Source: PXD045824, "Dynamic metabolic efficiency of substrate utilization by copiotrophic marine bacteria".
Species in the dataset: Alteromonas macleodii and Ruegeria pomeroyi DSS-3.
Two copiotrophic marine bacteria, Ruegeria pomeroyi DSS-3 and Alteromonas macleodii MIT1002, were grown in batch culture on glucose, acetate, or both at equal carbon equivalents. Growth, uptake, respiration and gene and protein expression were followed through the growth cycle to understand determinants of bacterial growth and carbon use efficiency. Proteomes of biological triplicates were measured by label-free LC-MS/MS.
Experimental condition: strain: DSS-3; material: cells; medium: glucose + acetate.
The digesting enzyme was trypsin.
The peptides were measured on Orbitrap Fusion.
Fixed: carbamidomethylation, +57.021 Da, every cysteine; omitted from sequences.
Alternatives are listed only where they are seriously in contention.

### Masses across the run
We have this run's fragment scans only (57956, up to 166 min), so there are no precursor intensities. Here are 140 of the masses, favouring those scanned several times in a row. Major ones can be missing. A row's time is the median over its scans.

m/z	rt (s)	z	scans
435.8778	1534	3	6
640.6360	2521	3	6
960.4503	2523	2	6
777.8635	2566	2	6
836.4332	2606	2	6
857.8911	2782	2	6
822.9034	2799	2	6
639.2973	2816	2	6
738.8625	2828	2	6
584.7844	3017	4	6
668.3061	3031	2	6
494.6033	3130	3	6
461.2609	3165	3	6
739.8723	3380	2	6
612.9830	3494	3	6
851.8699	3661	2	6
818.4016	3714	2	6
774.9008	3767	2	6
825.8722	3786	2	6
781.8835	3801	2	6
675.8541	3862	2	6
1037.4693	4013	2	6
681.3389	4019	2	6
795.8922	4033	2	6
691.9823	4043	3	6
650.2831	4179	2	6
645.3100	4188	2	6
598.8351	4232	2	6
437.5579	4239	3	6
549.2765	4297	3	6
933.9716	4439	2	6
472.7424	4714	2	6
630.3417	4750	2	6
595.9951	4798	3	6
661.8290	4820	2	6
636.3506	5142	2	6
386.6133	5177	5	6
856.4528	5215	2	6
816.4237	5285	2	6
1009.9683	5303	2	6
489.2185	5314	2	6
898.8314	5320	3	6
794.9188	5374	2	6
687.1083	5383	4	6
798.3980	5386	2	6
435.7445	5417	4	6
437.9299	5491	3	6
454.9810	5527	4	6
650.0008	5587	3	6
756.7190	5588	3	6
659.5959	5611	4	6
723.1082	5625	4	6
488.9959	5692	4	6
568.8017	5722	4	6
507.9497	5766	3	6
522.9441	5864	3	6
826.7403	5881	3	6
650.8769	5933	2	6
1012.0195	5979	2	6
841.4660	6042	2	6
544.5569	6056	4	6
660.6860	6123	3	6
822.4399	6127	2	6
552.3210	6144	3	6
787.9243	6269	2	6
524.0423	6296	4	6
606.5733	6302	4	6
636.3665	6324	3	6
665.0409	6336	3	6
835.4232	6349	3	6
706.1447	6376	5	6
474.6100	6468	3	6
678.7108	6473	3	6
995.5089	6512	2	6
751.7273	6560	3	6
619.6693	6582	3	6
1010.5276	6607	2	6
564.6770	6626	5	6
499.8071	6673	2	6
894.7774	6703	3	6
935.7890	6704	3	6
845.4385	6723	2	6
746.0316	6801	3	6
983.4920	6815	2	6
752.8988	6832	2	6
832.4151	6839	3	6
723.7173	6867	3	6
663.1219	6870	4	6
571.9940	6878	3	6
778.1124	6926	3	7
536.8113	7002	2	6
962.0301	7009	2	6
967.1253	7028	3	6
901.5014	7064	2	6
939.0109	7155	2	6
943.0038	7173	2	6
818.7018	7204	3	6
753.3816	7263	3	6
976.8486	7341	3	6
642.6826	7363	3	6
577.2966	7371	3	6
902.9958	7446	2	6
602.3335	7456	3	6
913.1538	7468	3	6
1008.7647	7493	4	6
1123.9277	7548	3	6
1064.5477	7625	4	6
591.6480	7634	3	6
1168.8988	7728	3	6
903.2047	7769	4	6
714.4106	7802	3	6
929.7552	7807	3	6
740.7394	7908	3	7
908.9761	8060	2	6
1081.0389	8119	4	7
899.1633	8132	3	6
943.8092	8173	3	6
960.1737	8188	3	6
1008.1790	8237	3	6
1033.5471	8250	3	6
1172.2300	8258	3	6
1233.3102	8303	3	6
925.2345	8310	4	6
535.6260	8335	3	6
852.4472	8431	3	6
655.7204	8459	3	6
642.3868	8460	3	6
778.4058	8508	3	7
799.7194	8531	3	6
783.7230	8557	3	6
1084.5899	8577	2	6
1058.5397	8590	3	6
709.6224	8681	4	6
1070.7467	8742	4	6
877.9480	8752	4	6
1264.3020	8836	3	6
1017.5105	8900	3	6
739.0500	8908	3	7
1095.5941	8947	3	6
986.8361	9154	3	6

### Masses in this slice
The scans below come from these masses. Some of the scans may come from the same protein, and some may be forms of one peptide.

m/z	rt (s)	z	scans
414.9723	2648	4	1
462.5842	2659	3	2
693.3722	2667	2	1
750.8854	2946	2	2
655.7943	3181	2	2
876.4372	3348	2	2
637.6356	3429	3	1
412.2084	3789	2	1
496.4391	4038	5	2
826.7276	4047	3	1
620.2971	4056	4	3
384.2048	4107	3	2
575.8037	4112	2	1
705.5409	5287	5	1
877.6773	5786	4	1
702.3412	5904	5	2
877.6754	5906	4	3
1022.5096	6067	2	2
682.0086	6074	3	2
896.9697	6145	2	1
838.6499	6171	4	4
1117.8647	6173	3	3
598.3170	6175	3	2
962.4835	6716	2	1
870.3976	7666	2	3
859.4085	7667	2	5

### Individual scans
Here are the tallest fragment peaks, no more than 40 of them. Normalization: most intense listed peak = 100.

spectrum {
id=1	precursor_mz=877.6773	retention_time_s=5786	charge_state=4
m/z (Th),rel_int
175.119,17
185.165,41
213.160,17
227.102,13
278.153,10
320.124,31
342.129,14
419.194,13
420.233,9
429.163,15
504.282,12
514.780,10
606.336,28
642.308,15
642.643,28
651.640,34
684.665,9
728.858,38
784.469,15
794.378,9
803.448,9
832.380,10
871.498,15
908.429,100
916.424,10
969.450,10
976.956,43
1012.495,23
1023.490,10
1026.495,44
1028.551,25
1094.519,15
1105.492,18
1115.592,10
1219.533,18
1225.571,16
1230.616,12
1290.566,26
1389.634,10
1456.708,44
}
Match: RDFEVIEGGPDRDITDHVPEDSPQAQALAAMK
Estimated probability: 90%
From: Transporter, Tim44 family (SPO3886, Q5LLN6)
Assignments: b(16)^2+ at 908.429 | y(14) at 1456.708 | b(18)^2+ at 1026.495 | b(17)^2+ at 976.956 | internal-VI-CO at 185.165 | y(14)^2+ at 728.858 | b(17)^3+ at 651.640 | y(10) at 1028.551 | internal-VI at 213.160 | internal-PEDS at 429.163 | internal-PED at 342.129 | internal-PE at 227.102 | y(12) at 1230.616 | y(10)^2+ at 514.780 | y(11) at 1115.592 | y(2) at 278.153 | b(18)^3+ at 684.665 | y(8) at 803.448 | y(4) at 420.233

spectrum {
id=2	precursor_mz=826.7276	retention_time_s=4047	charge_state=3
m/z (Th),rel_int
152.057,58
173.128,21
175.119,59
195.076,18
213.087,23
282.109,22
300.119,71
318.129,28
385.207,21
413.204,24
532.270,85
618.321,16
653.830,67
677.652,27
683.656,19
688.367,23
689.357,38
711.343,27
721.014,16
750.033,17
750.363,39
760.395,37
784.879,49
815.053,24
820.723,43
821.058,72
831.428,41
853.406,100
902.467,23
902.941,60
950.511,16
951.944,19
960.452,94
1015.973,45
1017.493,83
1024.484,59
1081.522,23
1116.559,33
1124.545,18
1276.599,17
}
Match: ETSIQDVHFDKDSNRGEITMR
Estimated probability: 99%
From: Transporter, Tim44 family (SPO3886, Q5LLN6)
Assignments: y(14)^2+ at 853.406 | y(16)^2+ at 960.452 | y(9)^2+ at 532.270 | p-NH3^3+ at 821.058 | b(3)-H2O at 300.119 | y(11)^2+ at 653.830 | y(15)^2+ at 902.941 | y(1) at 175.119 | y(17)^2+ at 1024.484 | y(13)^2+ at 784.879 | y(17)-NH3^2+ at 1015.973 | p-H2O^3+ at 820.723 | y(19)^3+ isotope at 750.363 | b(3) at 318.129 | y(12)^2+ at 711.343 | b(4)-H2O at 413.204 | b(2)-H2O at 213.087 | y(16)-NH3^2+ at 951.944 | y(19)^2+ at 1124.545 | y(19)^3+ at 750.033
Another precursor seems to contribute: ADSTCVDAAAATAAAER [z=2] - y(6) at 618.321 | y(7) at 689.357 | y(8) at 760.395 | y(9) at 831.428 | y(10) at 902.467 | y(11) at 1017.493 | y(12) at 1116.559 | y(13) at 1276.599

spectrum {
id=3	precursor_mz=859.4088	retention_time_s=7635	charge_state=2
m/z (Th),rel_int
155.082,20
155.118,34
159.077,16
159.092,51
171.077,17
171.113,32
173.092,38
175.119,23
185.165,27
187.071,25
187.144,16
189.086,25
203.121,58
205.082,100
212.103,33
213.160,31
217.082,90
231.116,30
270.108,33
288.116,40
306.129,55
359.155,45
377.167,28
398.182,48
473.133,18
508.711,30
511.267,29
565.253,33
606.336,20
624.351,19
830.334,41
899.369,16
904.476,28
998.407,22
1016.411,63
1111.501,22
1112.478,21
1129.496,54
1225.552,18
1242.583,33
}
Match: VMGTDDPNWLLVATDA
Estimated probability: 99%
From: Transporter, Tim44 family (SPO3886, Q5LLN6)
Assignments: y(2) at 205.082 | internal-TD at 217.082 | b(9) at 1016.411 | a(2) at 203.121 | y(3) at 306.129 | b(10) at 1129.496 | imm W at 159.092 | internal-PNW at 398.182 | y(4)-H2O at 359.155 | b(8) at 830.334 | y(3)-H2O at 288.116 | internal-AT at 173.092 | b(11) at 1242.583 | internal-PN at 212.103 | internal-VA at 171.113 | internal-LV at 213.160 | b(2) at 231.116 | internal-PNWL at 511.267 | y(4) at 377.167 | internal-LV-CO at 185.165 | internal-TD-CO at 189.086 | y(2)-H2O at 187.071 | b(9)-H2O at 998.407 | b(10)-NH3 at 1112.478 | internal-AT-H2O at 155.082 | internal-PNWLL at 624.351 | b(11)-NH3 at 1225.552 | internal-GT at 159.077

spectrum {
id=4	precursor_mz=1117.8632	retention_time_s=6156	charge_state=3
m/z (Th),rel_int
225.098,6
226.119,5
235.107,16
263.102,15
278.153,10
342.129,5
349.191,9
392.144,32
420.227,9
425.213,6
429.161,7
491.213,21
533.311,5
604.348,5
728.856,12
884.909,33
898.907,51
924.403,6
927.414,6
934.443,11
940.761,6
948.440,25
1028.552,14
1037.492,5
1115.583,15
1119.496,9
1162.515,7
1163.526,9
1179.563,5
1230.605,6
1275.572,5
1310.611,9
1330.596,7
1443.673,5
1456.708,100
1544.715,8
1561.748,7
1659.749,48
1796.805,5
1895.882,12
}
Compared with scan 1, this peptide measures about 156.11 Da lighter. Shared peaks include scan 1's y(2), y(4), y(10), y(11), y(12), y(14) and y(14)^2+. Shifted by that mass, divided by the ion's charge: that scan's b(17)^2+ to 898.907 (b(16)^2+ here), b(18)^2+ to 948.440 (b(17)^2+ here).
Match: DFEVIEGGPDRDITDHVPEDSPQAQALAAMK
Estimated probability: 99%
From: Transporter, Tim44 family (SPO3886, Q5LLN6)
Assignments: y(14) at 1456.708 | b(16)^2+ at 898.907 | b(15) at 1659.749 | b(3) at 392.144 | b(17)^2+ at 948.440 | b(4) at 491.213 | a(2) at 235.107 | y(11) at 1115.583 | b(2) at 263.102 | y(10) at 1028.552 | b(17) at 1895.882 | y(14)^2+ at 728.856 | y(2) at 278.153 | y(4) at 420.227 | y(3) at 349.191 | b(14) at 1544.715 | b(12) at 1330.596 | b(21)^2+ at 1162.515 | internal-PEDS at 429.161 | internal-PQAQ at 425.213 | y(12) at 1230.605 | y(6) at 604.348 | b(13) at 1443.673 | b(16) at 1796.805 | internal-PED at 342.129 | y(5) at 533.311 | internal-PQ at 226.119

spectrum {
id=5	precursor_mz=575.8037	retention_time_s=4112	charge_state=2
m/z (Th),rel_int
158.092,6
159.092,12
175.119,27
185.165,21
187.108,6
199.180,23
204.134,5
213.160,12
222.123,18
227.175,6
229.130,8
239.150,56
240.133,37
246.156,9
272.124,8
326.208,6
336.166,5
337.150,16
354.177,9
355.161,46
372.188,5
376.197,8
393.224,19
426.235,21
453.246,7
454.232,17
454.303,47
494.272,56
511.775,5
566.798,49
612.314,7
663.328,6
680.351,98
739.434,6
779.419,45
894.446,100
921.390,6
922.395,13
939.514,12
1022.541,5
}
Match: QKDVWTFAR
Estimated probability: 99%
From: Transporter, Tim44 family (SPO3886, Q5LLN6)
Assignments: y(7) at 894.446 | y(5) at 680.351 | b(2)-H2O at 239.150 | y(4) at 494.272 | p-H2O^2+ at 566.798 | b(3)-NH3 at 355.161 | y(6) at 779.419 | b(2)-NH3 at 240.133 | y(1) at 175.119 | y(3) at 393.224 | b(4)-NH3 at 454.232 | imm W at 159.092 | b(3)-H2O at 354.177 | y(2) at 246.156 | y(3)-NH3 at 376.197 | y(2)-NH3 at 229.130 | b(4)-H2O at 453.246 | y(5)-NH3 at 663.328 | y(1)-NH3 at 158.092 | b(3) at 372.188 | y(8)^2+ at 511.775 | y(8) at 1022.541

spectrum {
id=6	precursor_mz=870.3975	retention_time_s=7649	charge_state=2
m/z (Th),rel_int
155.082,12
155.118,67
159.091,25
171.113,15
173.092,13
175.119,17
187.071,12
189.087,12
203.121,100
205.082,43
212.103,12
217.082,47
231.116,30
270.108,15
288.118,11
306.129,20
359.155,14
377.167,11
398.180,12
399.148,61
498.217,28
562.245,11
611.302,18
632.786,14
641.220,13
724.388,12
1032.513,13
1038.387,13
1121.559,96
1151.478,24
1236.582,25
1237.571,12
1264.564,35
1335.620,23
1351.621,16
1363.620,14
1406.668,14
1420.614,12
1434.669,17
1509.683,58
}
Compared with scan 3, the neutral mass is about 21.98 Da heavier. Shared peaks include scan 3's b(2), y(2), y(3) and y(4). Moved by the same mass: that scan's b(9) to 1038.387, b(10) to 1151.478, b(11) to 1264.564.
Match: VMGTDDPNWLLVATDA + a sodium ion in place of a proton (+21.982 Da) (site open)
Estimated probability: 90%
From: Transporter, Tim44 family (SPO3886, Q5LLN6)
Assignments: a(2) at 203.121 | y(14) at 1509.683 | internal-TD at 217.082 | y(2) at 205.082 | b(11) at 1264.564 | b(2) at 231.116 | y(11) at 1236.582 | imm W at 159.091 | b(10) at 1151.478 | y(3) at 306.129 | b(13) at 1434.669 | y(12) at 1351.621 | internal-VA at 171.113 | a(13) at 1406.668 | b(12) at 1363.620 | y(4)-H2O at 359.155 | internal-AT at 173.092 | b(9) at 1038.387 | b(6) at 641.220 | internal-PNW at 398.180 | y(2)-H2O at 187.071 | internal-TD-CO at 189.087 | internal-PN at 212.103 | internal-AT-H2O at 155.082 | y(3)-H2O at 288.118 | y(4) at 377.167

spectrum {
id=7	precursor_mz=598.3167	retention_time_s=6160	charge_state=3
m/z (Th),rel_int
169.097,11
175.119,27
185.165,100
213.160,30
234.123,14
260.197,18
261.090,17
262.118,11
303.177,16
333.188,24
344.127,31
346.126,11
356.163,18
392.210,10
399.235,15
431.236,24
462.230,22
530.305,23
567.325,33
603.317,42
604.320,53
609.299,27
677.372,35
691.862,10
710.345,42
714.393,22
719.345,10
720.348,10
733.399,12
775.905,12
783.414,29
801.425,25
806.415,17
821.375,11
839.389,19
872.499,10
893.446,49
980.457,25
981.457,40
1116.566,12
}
Match: RIEPAFSVSEFVQGAR
Estimated probability: 99%
From: Transporter, Tim44 family (SPO3886, Q5LLN6)
Assignments: y(8) at 893.446 | y(6) at 677.372 | b(5) at 567.325 | b(7)-H2O at 783.414 | y(1) at 175.119 | b(7) at 801.425 | y(4) at 431.236 | y(5) at 530.305 | b(6) at 714.393 | y(7) at 806.415 | y(3) at 303.177 | b(3) at 399.235 | b(10) at 1116.566 | b(7)-H2O^2+ at 392.210

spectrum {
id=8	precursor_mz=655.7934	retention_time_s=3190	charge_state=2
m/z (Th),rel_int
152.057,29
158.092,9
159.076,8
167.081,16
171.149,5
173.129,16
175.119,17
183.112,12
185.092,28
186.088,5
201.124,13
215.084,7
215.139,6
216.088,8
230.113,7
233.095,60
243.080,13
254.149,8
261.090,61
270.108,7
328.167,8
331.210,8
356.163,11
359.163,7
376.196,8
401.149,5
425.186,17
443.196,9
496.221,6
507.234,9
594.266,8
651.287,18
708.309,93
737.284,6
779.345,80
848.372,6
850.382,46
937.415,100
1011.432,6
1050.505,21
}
Match: EMISAAGGSMGSGR
Estimated probability: 99%
From: Acyl-CoA dehydrogenase family protein (SPO1968, Q5LS02)
Assignments: y(11) at 937.415 | y(8) at 708.309 | y(9) at 779.345 | b(2) at 261.090 | a(2) at 233.095 | y(10) at 850.382 | y(12) at 1050.505 | y(7) at 651.287 | y(1) at 175.119 | internal-IS-CO at 173.129 | internal-IS at 201.124 | b(2)-H2O at 243.080 | internal-IS-H2O at 183.112 | b(3)-H2O at 356.163 | y(5) at 507.234 | y(1)-NH3 at 158.092 | b(4)-H2O at 443.196 | internal-SA at 159.076 | y(6) at 594.266 | y(4) at 376.196 | internal-SAA at 230.113 | y(4)-NH3 at 359.163 | internal-AGG at 186.088

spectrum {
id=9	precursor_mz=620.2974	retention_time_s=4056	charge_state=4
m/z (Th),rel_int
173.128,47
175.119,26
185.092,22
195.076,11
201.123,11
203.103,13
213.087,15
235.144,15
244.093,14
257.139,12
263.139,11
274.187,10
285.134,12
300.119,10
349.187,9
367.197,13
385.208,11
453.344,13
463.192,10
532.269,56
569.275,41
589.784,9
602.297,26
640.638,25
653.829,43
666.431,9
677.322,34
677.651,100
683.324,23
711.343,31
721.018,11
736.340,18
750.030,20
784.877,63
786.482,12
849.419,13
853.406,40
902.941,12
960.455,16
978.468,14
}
Same neutral mass as scan 2, at another charge and at about the same time. Shared peaks include scan 2's y(9)^2+, y(11)^2+, y(12)^2+, y(13)^2+, y(14)^2+, y(15)^2+, y(16)^2+ and y(19)^3+.
Match: ETSIQDVHFDKDSNRGEITMR
Estimated probability: 99%
From: Transporter, Tim44 family (SPO3886, Q5LLN6)
Assignments: y(13)^2+ at 784.877 | y(9)^2+ at 532.269 | internal-SI-CO at 173.128 | y(11)^2+ at 653.829 | y(14)^3+ at 569.275 | y(14)^2+ at 853.406 | y(12)^2+ at 711.343 | y(15)^3+ at 602.297 | y(1) at 175.119 | y(16)^3+ at 640.638 | y(17)^3+ at 683.324 | y(19)^3+ at 750.030 | y(16)^2+ at 960.455 | b(2)-H2O at 213.087 | internal-QD at 244.093 | a(2) at 203.103 | y(15)^2+ at 902.941 | internal-HF-CO at 257.139 | internal-HF at 285.134 | internal-SI at 201.123 | y(18)^3+ at 721.018 | b(3)-H2O at 300.119 | y(10)^2+ at 589.784

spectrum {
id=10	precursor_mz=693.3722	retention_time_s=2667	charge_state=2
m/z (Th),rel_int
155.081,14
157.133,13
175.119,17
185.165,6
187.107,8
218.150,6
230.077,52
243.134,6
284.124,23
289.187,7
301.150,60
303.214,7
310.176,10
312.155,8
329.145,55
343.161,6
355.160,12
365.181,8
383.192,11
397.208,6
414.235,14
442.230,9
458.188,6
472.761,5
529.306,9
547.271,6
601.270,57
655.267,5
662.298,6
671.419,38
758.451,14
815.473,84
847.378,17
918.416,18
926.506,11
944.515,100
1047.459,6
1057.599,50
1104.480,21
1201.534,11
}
Match: GGDVIEGSPTAVKR
Estimated probability: 99%
From: Transporter, Tim44 family (SPO3886, Q5LLN6)
Assignments: y(9) at 944.515 | y(8) at 815.473 | a(4) at 301.150 | b(4) at 329.145 | b(3) at 230.077 | y(10) at 1057.599 | y(6) at 671.419 | y(1) at 175.119 | y(7) at 758.451 | a(5) at 414.235 | y(9)-H2O at 926.506 | b(5) at 442.230 | y(10)^2+ at 529.306 | y(2) at 303.214 | internal-GSPT at 343.161 | internal-IE at 243.134 | y(9)^2+ at 472.761
Another precursor seems to contribute: ALPGEAGQDEEAAK [z=2] - y(2) at 218.150 | y(3) at 289.187 | y(5) at 547.271 | y(6) at 662.298 | y(8) at 847.378 | y(9) at 918.416 | y(10) at 1047.459 | y(11) at 1104.480 | y(12) at 1201.534

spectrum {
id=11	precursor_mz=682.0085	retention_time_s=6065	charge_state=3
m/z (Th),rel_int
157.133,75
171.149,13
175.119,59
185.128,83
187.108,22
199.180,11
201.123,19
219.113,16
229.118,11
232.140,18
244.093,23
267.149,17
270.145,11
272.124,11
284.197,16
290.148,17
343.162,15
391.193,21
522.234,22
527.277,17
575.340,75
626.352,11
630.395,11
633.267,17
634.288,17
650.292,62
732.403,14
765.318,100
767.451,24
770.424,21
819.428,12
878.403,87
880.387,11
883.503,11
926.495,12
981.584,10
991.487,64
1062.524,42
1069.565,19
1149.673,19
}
Match: ALVGDAVNNQALIDQMTDR
Estimated probability: 99%
From: Transcription antitermination protein NusB (nusB, Q5LSK4)
Assignments: y(6) at 765.318 | y(7) at 878.403 | b(2) at 185.128 | a(2) at 157.133 | y(8) at 991.487 | y(5) at 650.292 | y(1) at 175.119 | y(9) at 1062.524 | internal-DQ at 244.093 | y(4) at 522.234 | y(3) at 391.193 | internal-ID-CO at 201.123 | y(2) at 290.148 | b(6) at 527.277 | y(5)-NH3 at 633.267 | b(3) at 284.197 | internal-VGDA at 343.162 | internal-ID at 229.118 | internal-VGD at 272.124 | b(7) at 626.352

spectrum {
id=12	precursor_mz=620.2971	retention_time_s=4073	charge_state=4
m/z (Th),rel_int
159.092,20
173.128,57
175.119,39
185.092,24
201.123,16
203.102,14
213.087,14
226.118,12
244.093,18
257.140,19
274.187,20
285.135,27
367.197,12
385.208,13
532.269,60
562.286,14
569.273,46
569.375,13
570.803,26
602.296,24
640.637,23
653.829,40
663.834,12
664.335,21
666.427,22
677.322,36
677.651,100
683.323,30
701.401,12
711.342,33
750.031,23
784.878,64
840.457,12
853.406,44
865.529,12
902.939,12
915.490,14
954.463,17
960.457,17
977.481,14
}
Same precursor as scan 9 and at about the same time. Shared peaks include that scan's y(14)^2+, y(14)^3+, y(15)^2+, y(15)^3+, y(16)^2+, y(16)^3+, y(17)^3+ and y(19)^3+.
Match: ETSIQDVHFDKDSNRGEITMR
Estimated probability: 99%
From: Transporter, Tim44 family (SPO3886, Q5LLN6)
Assignments: y(13)^2+ at 784.878 | y(9)^2+ at 532.269 | internal-SI-CO at 173.128 | y(14)^3+ at 569.273 | y(14)^2+ at 853.406 | y(11)^2+ at 653.829 | y(1) at 175.119 | y(12)^2+ at 711.342 | y(17)^3+ at 683.323 | internal-HF at 285.135 | y(15)^3+ at 602.296 | y(19)^3+ at 750.031 | y(16)^3+ at 640.637 | internal-HF-CO at 257.140 | internal-QD at 244.093 | y(16)^2+ at 960.457 | internal-SI at 201.123 | b(2)-H2O at 213.087 | a(2) at 203.102 | y(15)^2+ at 902.939

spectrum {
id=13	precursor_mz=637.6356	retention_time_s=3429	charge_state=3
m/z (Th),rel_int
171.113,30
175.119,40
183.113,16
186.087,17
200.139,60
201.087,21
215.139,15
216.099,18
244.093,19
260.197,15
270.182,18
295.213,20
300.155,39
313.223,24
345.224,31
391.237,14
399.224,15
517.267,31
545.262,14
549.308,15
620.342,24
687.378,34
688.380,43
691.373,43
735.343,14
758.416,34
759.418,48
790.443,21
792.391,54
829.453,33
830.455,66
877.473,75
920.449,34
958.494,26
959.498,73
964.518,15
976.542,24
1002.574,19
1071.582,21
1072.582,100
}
Match: YKDQAEAGQGAGDASAMLK
Estimated probability: 90%
From: Acyl-CoA dehydrogenase family protein (SPO1968, Q5LS02)
Assignments: y(8) at 792.391 | y(10) at 920.449 | y(6) at 620.342 | y(5) at 549.308 | y(2) at 260.197 | y(3) at 391.237
Another precursor seems to contribute: VAEVSVSTQVTR [z=2] - b(2) at 171.113 | y(1) at 175.119 | b(3) at 300.155 | b(4) at 399.224 | y(6) at 691.373 | y(7) at 790.443 | y(8) at 877.473 | y(9) at 976.542

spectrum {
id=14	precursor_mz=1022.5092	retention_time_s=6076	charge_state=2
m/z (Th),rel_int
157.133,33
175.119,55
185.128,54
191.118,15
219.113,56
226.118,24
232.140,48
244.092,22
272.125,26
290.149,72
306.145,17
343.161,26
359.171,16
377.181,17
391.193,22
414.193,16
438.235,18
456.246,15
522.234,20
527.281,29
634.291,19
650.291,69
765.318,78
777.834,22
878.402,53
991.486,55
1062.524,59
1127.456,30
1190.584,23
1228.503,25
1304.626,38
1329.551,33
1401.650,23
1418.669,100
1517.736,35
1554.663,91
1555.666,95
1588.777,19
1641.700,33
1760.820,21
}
Same neutral mass as scan 11, at another charge and at about the same time. Recurring here: scan 11's y(2), y(3), y(4), y(5), y(6), y(7), y(8) and y(9).
Match: ALVGDAVNNQALIDQMTDR
Estimated probability: 99%
From: Transcription antitermination protein NusB (nusB, Q5LSK4)
Assignments: y(12) at 1418.669 | y(6) at 765.318 | y(2) at 290.149 | y(5) at 650.291 | y(9) at 1062.524 | y(8) at 991.486 | y(1) at 175.119 | b(2) at 185.128 | y(7) at 878.402 | y(11) at 1304.626 | y(13) at 1517.736 | a(2) at 157.133 | b(6) at 527.281 | internal-VGDA at 343.161 | internal-VGD at 272.125 | y(10) at 1190.584 | y(12)-NH3 at 1401.650 | y(3) at 391.193 | internal-DQ at 244.092 | y(16) at 1760.820 | y(4) at 522.234 | y(14) at 1588.777 | b(5)-H2O at 438.235 | b(5) at 456.246
Another precursor seems to contribute: FAALSPQTTGCFETWDGR [z=2] - b(2) at 219.113 | y(2) at 232.140 | y(5) at 634.291 | y(9) at 1127.456 | y(10) at 1228.503 | y(11) at 1329.551 | y(13) at 1554.663 | y(14) at 1641.700

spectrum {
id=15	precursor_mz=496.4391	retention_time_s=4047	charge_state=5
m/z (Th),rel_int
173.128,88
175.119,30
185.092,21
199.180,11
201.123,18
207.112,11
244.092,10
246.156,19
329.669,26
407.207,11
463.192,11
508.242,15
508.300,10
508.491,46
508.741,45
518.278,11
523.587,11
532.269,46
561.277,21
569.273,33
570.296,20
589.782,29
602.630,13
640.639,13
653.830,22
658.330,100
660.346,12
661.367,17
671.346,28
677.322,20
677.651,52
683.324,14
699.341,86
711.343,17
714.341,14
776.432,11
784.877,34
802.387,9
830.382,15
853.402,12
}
Same neutral mass as scan 12, at another charge and at about the same time. The peaks in common include scan 12's y(9)^2+, y(11)^2+, y(12)^2+, y(13)^2+, y(14)^2+, y(14)^3+, y(16)^3+ and y(17)^3+.
Match: ETSIQDVHFDKDSNRGEITMR
Estimated probability: 99%
From: Transporter, Tim44 family (SPO3886, Q5LLN6)
Assignments: y(9)^2+ at 532.269 | y(13)^2+ at 784.877 | y(14)^3+ at 569.273 | y(1) at 175.119 | y(10)^2+ at 589.782 | y(11)^2+ at 653.830 | y(12)^2+ at 711.343 | y(17)^3+ at 683.324 | y(16)^3+ at 640.639 | y(14)^2+ at 853.402 | y(3) at 407.207 | y(13)^3+ at 523.587
Another precursor seems to contribute: ARVENEMPWEAR [z=3] - y(2) at 246.156 | y(4) at 561.277 | b(5) at 570.296 | y(5) at 658.330 | b(6) at 699.341 | b(7) at 830.382

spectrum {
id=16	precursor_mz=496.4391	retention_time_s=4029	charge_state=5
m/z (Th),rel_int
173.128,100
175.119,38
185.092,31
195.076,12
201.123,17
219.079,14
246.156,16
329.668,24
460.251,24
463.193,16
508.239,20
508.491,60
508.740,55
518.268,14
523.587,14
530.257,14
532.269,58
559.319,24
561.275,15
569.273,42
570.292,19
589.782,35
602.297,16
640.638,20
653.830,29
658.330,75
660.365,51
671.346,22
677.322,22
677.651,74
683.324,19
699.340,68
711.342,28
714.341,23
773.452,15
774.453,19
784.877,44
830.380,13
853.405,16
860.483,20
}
Same precursor as scan 15 and at about the same time. Shared peaks include scan 15's y(11)^2+, y(12)^2+, y(13)^2+, y(13)^3+, y(14)^2+, y(14)^3+, y(16)^3+ and y(17)^3+.
Match: ETSIQDVHFDKDSNRGEITMR
Estimated probability: 99%
From: Transporter, Tim44 family (SPO3886, Q5LLN6)
Assignments: y(9)^2+ at 532.269 | y(13)^2+ at 784.877 | y(14)^3+ at 569.273 | y(1) at 175.119 | y(10)^2+ at 589.782 | y(11)^2+ at 653.830 | y(12)^2+ at 711.342 | y(16)^3+ at 640.638 | y(17)^3+ at 683.324 | y(14)^2+ at 853.405 | y(15)^3+ at 602.297 | y(13)^3+ at 523.587

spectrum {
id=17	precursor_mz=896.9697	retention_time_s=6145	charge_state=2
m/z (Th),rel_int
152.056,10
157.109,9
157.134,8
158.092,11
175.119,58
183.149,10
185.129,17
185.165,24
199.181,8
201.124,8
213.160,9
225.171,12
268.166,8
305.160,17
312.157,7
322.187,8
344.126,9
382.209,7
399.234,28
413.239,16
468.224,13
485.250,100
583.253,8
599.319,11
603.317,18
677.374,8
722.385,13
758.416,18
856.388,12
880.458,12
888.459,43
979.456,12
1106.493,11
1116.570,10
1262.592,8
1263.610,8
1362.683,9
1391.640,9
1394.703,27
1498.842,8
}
The same neutral mass as scan 7, at another charge and at about the same time. Shared peaks include scan 7's b(3), b(10), y(1) and y(6).
Match: RIEPAFSVSEFVQGAR
Estimated probability: 90%
From: Transporter, Tim44 family (SPO3886, Q5LLN6)
Assignments: y(1) at 175.119 | p-NH3^2+ at 888.459 | b(3) at 399.234 | y(13) at 1394.703 | y(1)-NH3 at 158.092 | b(10) at 1116.570 | y(1)-H2O at 157.109 | y(6) at 677.374 | b(3)-NH3 at 382.209

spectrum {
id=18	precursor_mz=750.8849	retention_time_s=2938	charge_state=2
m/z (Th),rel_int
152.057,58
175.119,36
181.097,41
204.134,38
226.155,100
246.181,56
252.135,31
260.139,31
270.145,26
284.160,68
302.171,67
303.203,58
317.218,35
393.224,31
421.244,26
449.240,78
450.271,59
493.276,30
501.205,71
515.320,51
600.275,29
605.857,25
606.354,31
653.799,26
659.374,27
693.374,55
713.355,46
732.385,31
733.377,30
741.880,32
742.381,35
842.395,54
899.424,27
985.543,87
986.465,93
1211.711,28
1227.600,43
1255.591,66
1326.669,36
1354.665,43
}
Match: DRGGDVIEGSPTAVK
Estimated probability: 99%
From: Transporter, Tim44 family (SPO3886, Q5LLN6)
Assignments: b(10) at 986.465 | b(5) at 501.205 | b(13) at 1255.591 | y(2) at 246.181 | y(14)^2+ at 693.374 | b(8) at 842.395 | y(5) at 515.320 | b(7) at 713.355 | a(13) at 1227.600 | b(14) at 1354.665 | a(14) at 1326.669 | y(3) at 317.218 | p-NH3^2+ at 742.381 | p-H2O^2+ at 741.880 | internal-PTA-H2O at 252.135 | b(6) at 600.275 | b(9) at 899.424 | y(7) at 659.374 | internal-PTA at 270.145

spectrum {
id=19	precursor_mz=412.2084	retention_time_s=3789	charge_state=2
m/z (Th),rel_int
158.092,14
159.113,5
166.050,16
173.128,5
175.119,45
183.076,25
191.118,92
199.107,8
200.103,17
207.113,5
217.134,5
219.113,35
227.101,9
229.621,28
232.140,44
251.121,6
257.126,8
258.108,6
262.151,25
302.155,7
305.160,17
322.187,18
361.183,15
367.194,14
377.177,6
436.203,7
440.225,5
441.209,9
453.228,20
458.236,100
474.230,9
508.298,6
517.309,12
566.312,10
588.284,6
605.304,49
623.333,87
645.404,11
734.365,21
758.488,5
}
Match: AFFPEGR
Estimated probability: 99%
From: Transcription antitermination protein NusB (nusB, Q5LSK4)
Assignments: y(4) at 458.236 | a(2) at 191.118 | y(5) at 605.304 | y(1) at 175.119 | y(2) at 232.140 | b(2) at 219.113 | y(4)^2+ at 229.621 | y(6)-H2O at 734.365 | y(3) at 361.183 | y(1)-NH3 at 158.092 | internal-PE at 227.101 | y(4)-NH3 at 441.209 | internal-PE-CO at 199.107 | y(4)-H2O at 440.225
Another precursor seems to contribute: AQGLMFR [z=2] - b(2) at 200.103 | b(3) at 257.126 | y(2) at 322.187 | y(3) at 453.228 | y(4) at 566.312 | y(5) at 623.333

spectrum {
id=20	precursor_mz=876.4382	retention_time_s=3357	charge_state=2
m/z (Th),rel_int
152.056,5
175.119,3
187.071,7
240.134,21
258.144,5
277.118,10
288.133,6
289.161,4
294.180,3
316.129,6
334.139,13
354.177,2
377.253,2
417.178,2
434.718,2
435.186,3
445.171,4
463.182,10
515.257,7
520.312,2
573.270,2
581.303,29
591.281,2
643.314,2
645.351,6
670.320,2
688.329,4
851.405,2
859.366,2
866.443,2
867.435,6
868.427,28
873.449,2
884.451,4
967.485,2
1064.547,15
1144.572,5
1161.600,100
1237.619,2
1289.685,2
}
Match: EGFEKPPVPQQPENR
Estimated probability: 99%
From: Transporter, Tim44 family (SPO3886, Q5LLN6)
Assignments: y(10) at 1161.600 | y(10)^2+ at 581.303 | y(7) at 868.427 | internal-EK-H2O at 240.134 | y(9) at 1064.547 | b(3) at 334.139 | internal-FE at 277.118 | b(4) at 463.182 | y(4) at 515.257 | b(2) at 187.071 | b(3)-H2O at 316.129 | y(11)^2+ at 645.351 | p-H2O^2+ at 867.435 | internal-EK at 258.144 | y(10)-NH3 at 1144.572 | y(2) at 289.161 | b(6) at 688.329 | b(4)-H2O at 445.171 | b(8) at 884.451 | a(4) at 435.186 | y(1) at 175.119 | internal-PPV at 294.180 | y(11) at 1289.685 | b(5) at 591.281 | internal-PQQ at 354.177 | y(5) at 643.314 | b(6)-H2O at 670.320 | b(5)-H2O at 573.270 | b(11) at 1237.619 | b(8)-H2O at 866.443 | y(7)^2+ at 434.718 | y(7)-NH3 at 851.405

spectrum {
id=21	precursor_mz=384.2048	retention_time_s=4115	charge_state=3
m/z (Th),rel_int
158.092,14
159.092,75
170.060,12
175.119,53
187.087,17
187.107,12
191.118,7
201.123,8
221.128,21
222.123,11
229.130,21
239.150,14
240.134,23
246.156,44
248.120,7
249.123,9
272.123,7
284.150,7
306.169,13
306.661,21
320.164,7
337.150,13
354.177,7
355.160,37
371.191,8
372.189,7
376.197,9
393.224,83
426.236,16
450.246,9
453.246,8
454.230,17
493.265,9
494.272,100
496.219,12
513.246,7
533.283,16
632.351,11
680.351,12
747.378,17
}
Same neutral mass as scan 5, at another charge and at about the same time. Shared peaks include that scan's b(3), y(1), y(2), y(3), y(4) and y(5).
Match: QKDVWTFAR
Estimated probability: 99%
From: Transporter, Tim44 family (SPO3886, Q5LLN6)
Assignments: y(4) at 494.272 | y(3) at 393.224 | imm W at 159.092 | y(1) at 175.119 | y(2) at 246.156 | b(3)-NH3 at 355.160 | b(2)-NH3 at 240.134 | internal-TF-CO at 221.128 | y(2)-NH3 at 229.130 | b(4)-NH3 at 454.230 | y(1)-NH3 at 158.092 | b(2)-H2O at 239.150 | y(5) at 680.351 | internal-TF at 249.123 | y(3)-NH3 at 376.197 | b(4)-H2O at 453.246 | b(3)-H2O at 354.177 | b(3) at 372.189 | b(5)-H2O^2+ at 320.164

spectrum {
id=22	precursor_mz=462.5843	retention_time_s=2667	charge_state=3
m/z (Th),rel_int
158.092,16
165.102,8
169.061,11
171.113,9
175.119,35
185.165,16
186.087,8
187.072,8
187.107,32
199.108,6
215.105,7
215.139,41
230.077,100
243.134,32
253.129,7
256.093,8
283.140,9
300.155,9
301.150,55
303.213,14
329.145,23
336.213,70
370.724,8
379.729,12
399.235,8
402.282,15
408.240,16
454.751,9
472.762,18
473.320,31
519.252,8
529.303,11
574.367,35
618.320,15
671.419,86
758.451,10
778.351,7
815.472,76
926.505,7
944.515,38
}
Same neutral mass as scan 10, in a different charge state and at about the same time. Shared peaks include that scan's y(1), y(2), y(6), y(7), y(8), y(9), y(9)^2+ and y(10)^2+.
Match: GGDVIEGSPTAVKR
Estimated probability: 99%
From: Transporter, Tim44 family (SPO3886, Q5LLN6)
Assignments: b(3) at 230.077 | y(6) at 671.419 | y(8) at 815.472 | y(6)^2+ at 336.213 | a(4) at 301.150 | internal-IE-CO at 215.139 | y(9) at 944.515 | y(1) at 175.119 | y(5) at 574.367 | internal-IE at 243.134 | y(4) at 473.320 | b(4) at 329.145 | y(9)^2+ at 472.762 | y(8)^2+ at 408.240 | y(1)-NH3 at 158.092 | y(3) at 402.282 | y(2) at 303.213 | y(7)^2+ at 379.729 | y(10)^2+ at 529.303 | internal-EG-H2O at 169.061 | y(7) at 758.451 | internal-IEG at 300.155 | internal-AV at 171.113 | y(8)-H2O^2+ at 399.235 | y(7)-H2O^2+ at 370.724 | internal-EG at 187.072 | y(9)-H2O at 926.505 | internal-PT at 199.108

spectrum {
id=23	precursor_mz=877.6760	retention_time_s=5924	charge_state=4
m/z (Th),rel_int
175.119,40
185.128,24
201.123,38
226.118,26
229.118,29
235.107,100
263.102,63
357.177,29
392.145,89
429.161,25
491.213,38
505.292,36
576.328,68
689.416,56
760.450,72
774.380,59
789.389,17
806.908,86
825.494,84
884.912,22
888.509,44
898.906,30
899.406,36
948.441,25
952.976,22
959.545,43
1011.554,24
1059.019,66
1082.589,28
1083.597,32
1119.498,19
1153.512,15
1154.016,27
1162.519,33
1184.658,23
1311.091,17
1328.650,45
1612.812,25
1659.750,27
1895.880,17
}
Against scan 4, this peptide measures about 156.11 Da heavier. Recurring here: scan 4's b(2), b(3), b(4), b(15), b(16)^2+, b(17), b(17)^2+ and b(21)^2+. Shifted by that mass: that scan's y(3) to 505.292 (y(4) here), y(4) to 576.328 (y(5) here), y(5) to 689.416 (y(6) here), y(6) to 760.450 (y(7) here), y(10) to 1184.658 (y(11) here).
Match: DFEVIEGGPDRDITDHVPEDSPQAQALAAMKR
Estimated probability: 90%
From: Transporter, Tim44 family (SPO3886, Q5LLN6)
Assignments: a(2) at 235.107 | b(3) at 392.145 | y(15)^2+ at 806.908 | y(7) at 760.450 | y(5) at 576.328 | b(2) at 263.102 | y(6) at 689.416 | y(8) at 888.509 | y(9) at 959.545 | y(1) at 175.119 | internal-EV-CO at 201.123 | b(4) at 491.213 | y(4) at 505.292 | b(16)^2+ isotope at 899.406 | b(21)^2+ at 1162.519 | b(16)^2+ at 898.906 | internal-EV at 229.118 | internal-IEGG at 357.177 | b(15) at 1659.750 | b(21)-NH3^2+ at 1154.016 | internal-PQ at 226.118 | y(15) at 1612.812 | internal-PEDS at 429.161 | b(17)^2+ at 948.441 | internal-AL at 185.128 | y(11) at 1184.658 | b(17) at 1895.880 | b(21)-H2O^2+ at 1153.512

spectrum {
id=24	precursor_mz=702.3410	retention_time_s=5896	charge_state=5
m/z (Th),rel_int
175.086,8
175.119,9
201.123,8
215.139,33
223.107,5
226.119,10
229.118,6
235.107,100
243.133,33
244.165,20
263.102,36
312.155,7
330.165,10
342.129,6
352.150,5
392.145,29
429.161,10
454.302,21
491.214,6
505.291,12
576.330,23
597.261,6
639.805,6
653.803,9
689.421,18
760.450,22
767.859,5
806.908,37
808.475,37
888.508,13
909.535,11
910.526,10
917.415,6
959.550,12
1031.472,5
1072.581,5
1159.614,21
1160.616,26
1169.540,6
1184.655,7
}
The same neutral mass as scan 23, in a different charge state and at about the same time. Shared peaks include that scan's y(1), y(4), y(5), y(7), y(8), y(9), y(11) and y(15)^2+.
Match: DFEVIEGGPDRDITDHVPEDSPQAQALAAMKR
Estimated probability: 90%
From: Transporter, Tim44 family (SPO3886, Q5LLN6)
Assignments: a(2) at 235.107 | y(15)^2+ at 806.908 | b(2) at 263.102 | internal-IT at 215.139 | b(3) at 392.145 | y(5) at 576.330 | y(7) at 760.450 | y(8) at 888.508 | y(4) at 505.291 | y(9) at 959.550 | internal-PQ at 226.119 | internal-PEDS at 429.161 | y(1) at 175.119 | internal-EV-CO at 201.123 | y(11) at 1184.655 | internal-EV at 229.118 | b(4) at 491.214 | internal-PED at 342.129
Another precursor seems to contribute: LESYTPAWPLPK [z=2] - b(2) at 243.133 | y(2) at 244.165 | b(3) at 330.165 | y(4) at 454.302 | y(7) at 808.475 | y(9) at 1072.581 | y(10) at 1159.614

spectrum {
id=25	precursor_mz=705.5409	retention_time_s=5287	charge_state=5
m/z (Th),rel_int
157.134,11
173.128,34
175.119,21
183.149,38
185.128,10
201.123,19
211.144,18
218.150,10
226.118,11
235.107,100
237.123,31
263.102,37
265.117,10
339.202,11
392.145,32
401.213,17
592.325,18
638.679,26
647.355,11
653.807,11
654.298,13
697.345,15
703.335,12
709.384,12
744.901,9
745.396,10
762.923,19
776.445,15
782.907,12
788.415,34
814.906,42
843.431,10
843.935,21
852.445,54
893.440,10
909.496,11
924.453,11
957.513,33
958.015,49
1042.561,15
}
Against scan 23, this peptide measures about 15.99 Da heavier. The peaks in common include that scan's b(2), b(3) and y(1). Shifted by that mass, divided by the ion's charge: scan 23's y(5) to 592.325, y(7) to 776.445, y(15)^2+ to 814.906.
Match: DFEVIEGGPDRDITDHVPEDSPQAQALAAM(ox)KR
Estimated probability: 60%
Also possible: none of these, 40%
From: Transporter, Tim44 family (SPO3886, Q5LLN6), if the peptide is right
Assignments: a(2) at 235.107 | y(15)^2+ at 814.906 | b(2) at 263.102 | b(3) at 392.145 | y(1) at 175.119 | y(5) at 592.325 | y(7) at 776.445 | y(15)-CH4SO^2+ at 782.907 | y(17)-NH3^2+ at 924.453

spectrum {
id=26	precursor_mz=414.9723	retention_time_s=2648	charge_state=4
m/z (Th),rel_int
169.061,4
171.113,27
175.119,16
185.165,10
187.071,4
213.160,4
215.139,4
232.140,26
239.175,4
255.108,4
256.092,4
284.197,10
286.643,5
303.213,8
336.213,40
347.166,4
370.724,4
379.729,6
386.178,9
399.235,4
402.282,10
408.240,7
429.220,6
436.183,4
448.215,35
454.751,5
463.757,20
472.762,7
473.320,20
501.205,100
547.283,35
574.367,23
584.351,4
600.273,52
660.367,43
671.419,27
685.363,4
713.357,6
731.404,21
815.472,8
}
Relative to scan 18, this peptide measures about 156.10 Da heavier. The peaks in common include scan 18's b(5), b(6) and b(7). Shifted by that mass: scan 18's y(2) to 402.282 (y(3) here), y(3) to 473.320 (y(4) here), y(5) to 671.419 (y(6) here), y(7) to 815.472 (y(8) here).
Match: DRGGDVIEGSPTAVKR
Estimated probability: 99%
From: Transporter, Tim44 family (SPO3886, Q5LLN6)
Assignments: b(5) at 501.205 | b(6) at 600.273 | y(6)^2+ at 336.213 | y(6) at 671.419 | y(5) at 574.367 | y(4) at 473.320 | y(9)-H2O^2+ at 463.757 | y(1) at 175.119 | internal-VI-CO at 185.165 | y(3) at 402.282 | b(4) at 386.178 | y(2) at 303.213 | y(8) at 815.472 | y(8)^2+ at 408.240 | y(9)^2+ at 472.762 | b(7) at 713.357 | y(7)^2+ at 379.729 | internal-EG-H2O at 169.061 | internal-VI at 213.160 | y(7)-H2O^2+ at 370.724 | y(8)-H2O^2+ at 399.235 | b(2)-NH3 at 255.108 | internal-EG at 187.071 | a(7) at 685.363
Another precursor seems to contribute: VALVTDGR [z=2] - b(2) at 171.113 | y(2) at 232.140 | b(3) at 284.197 | y(3) at 347.166 | y(4) at 448.215 | y(5) at 547.283 | y(6) at 660.367 | y(7) at 731.404

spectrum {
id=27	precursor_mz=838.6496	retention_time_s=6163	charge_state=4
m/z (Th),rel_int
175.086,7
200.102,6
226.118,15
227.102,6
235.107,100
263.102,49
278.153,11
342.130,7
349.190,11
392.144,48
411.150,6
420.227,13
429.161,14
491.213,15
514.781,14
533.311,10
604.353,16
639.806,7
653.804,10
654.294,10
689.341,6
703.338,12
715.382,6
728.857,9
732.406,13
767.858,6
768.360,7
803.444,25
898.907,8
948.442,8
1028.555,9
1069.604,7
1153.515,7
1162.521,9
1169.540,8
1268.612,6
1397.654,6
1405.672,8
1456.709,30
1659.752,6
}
The same neutral mass as scan 4, at another charge and at about the same time. Recurring here: that scan's y(2), y(3), y(4), y(5), y(6), y(10), y(14) and y(14)^2+.
Match: DFEVIEGGPDRDITDHVPEDSPQAQALAAMK
Estimated probability: 90%
From: Transporter, Tim44 family (SPO3886, Q5LLN6)
Assignments: a(2) at 235.107 | b(2) at 263.102 | b(3) at 392.144 | y(14) at 1456.709 | y(8) at 803.444 | y(6) at 604.353 | b(4) at 491.213 | internal-PQ at 226.118 | y(10)^2+ at 514.781 | internal-PEDS at 429.161 | y(4) at 420.227 | y(7) at 732.406 | y(3) at 349.190 | y(2) at 278.153 | y(5) at 533.311 | y(10) at 1028.555 | b(21)^2+ at 1162.521 | y(14)^2+ at 728.857 | b(16)^2+ at 898.907 | b(17)^2+ at 948.442 | internal-PED at 342.130 | b(21)-H2O^2+ at 1153.515 | internal-PE at 227.102 | internal-QA at 200.102 | b(15) at 1659.752 | y(7)-NH3 at 715.382

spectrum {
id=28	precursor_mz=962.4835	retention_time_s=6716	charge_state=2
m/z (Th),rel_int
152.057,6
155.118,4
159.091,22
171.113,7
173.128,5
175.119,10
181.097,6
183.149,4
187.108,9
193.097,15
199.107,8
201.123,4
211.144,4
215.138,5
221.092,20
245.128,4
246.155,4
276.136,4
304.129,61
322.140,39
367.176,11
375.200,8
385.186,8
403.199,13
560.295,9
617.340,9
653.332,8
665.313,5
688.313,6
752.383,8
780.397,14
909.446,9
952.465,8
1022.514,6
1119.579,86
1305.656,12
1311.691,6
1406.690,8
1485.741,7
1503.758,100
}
Match: GYTVPTWPIEYGGAGLSR
Estimated probability: 99%
From: Acyl-CoA dehydrogenase family protein (SPO1968, Q5LS02)
Assignments: y(14) at 1503.758 | y(11) at 1119.579 | b(3)-H2O at 304.129 | b(3) at 322.140 | imm W at 159.091 | b(2) at 221.092 | a(2) at 193.097 | y(8) at 780.397 | b(4)-H2O at 403.199 | y(12) at 1305.656 | internal-PTW-H2O at 367.176 | y(1) at 175.119 | y(11)^2+ at 560.295 | y(7) at 617.340 | y(9) at 909.446 | y(12)^2+ at 653.332 | y(14)^2+ at 752.383 | internal-PTW at 385.186 | internal-PT at 199.107 | y(14)-H2O at 1485.741 | internal-GL at 171.113 | internal-PT-H2O at 181.097 | internal-TV-CO at 173.128 | internal-TV at 201.123 | y(2)-NH3 at 245.128 | internal-PI-CO at 183.149 | internal-PI at 211.144

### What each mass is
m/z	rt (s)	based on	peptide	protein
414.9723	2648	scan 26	DRGGDVIEGSPTAVKR	Transporter, Tim44 family (Q5LLN6)
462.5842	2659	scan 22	GGDVIEGSPTAVKR	Transporter, Tim44 family (Q5LLN6)
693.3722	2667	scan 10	GGDVIEGSPTAVKR	Transporter, Tim44 family (Q5LLN6)
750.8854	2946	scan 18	DRGGDVIEGSPTAVK	Transporter, Tim44 family (Q5LLN6)
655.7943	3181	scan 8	EMISAAGGSMGSGR	Acyl-CoA dehydrogenase family protein (Q5LS02)
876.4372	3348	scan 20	EGFEKPPVPQQPENR	Transporter, Tim44 family (Q5LLN6)
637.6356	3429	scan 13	YKDQAEAGQGAGDASAMLK	Acyl-CoA dehydrogenase family protein (Q5LS02)
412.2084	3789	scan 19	AFFPEGR	nusB
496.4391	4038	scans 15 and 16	ETSIQDVHFDKDSNRGEITMR	Transporter, Tim44 family (Q5LLN6)
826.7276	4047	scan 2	ETSIQDVHFDKDSNRGEITMR	Transporter, Tim44 family (Q5LLN6)
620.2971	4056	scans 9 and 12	ETSIQDVHFDKDSNRGEITMR	Transporter, Tim44 family (Q5LLN6)
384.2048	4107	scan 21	QKDVWTFAR	Transporter, Tim44 family (Q5LLN6)
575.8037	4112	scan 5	QKDVWTFAR	Transporter, Tim44 family (Q5LLN6)
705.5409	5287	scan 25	DFEVIEGGPDRDITDHVPEDSPQAQALAAM(ox)KR (uncertain)	Transporter, Tim44 family (Q5LLN6), if the peptide is right
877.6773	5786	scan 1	RDFEVIEGGPDRDITDHVPEDSPQAQALAAMK	Transporter, Tim44 family (Q5LLN6)
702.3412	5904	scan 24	DFEVIEGGPDRDITDHVPEDSPQAQALAAMKR	Transporter, Tim44 family (Q5LLN6)
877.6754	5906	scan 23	DFEVIEGGPDRDITDHVPEDSPQAQALAAMKR	Transporter, Tim44 family (Q5LLN6)
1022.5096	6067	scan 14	ALVGDAVNNQALIDQMTDR	nusB
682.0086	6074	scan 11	ALVGDAVNNQALIDQMTDR	nusB
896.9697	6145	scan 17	RIEPAFSVSEFVQGAR	Transporter, Tim44 family (Q5LLN6)
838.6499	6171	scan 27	DFEVIEGGPDRDITDHVPEDSPQAQALAAMK	Transporter, Tim44 family (Q5LLN6)
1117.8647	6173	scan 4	DFEVIEGGPDRDITDHVPEDSPQAQALAAMK	Transporter, Tim44 family (Q5LLN6)
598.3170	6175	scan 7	RIEPAFSVSEFVQGAR	Transporter, Tim44 family (Q5LLN6)
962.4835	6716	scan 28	GYTVPTWPIEYGGAGLSR	Acyl-CoA dehydrogenase family protein (Q5LS02)
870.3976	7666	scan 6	VMGTDDPNWLLVATDA with a sodium ion in place of a proton (+21.982 Da); the site is not settled	Transporter, Tim44 family (Q5LLN6)
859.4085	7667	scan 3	VMGTDDPNWLLVATDA	Transporter, Tim44 family (Q5LLN6)

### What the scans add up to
- Scans 1, 2, 3, 4, 5, 6, 7, 9, 10, 12, 15, 16, 17, 18, 20, 21, 22, 23, 24, 26 and 27: 11 peptides of Transporter, Tim44 family (SPO3886, Q5LLN6). These scans cover residues 30-44, 47-94, 147-167 and 178-218 of its 218 residues. Scan 25 may belong here too.
- Scans 8, 13 and 28: 3 peptides of Acyl-CoA dehydrogenase family protein (SPO1968, Q5LS02). These scans cover residues 62-79, 255-268 and 305-323 of its 385 residues.
- Scans 11, 14 and 19: 2 peptides of Transcription antitermination protein NusB (nusB, Q5LSK4). These scans cover residues 69-87 and 133-139 of its 160 residues.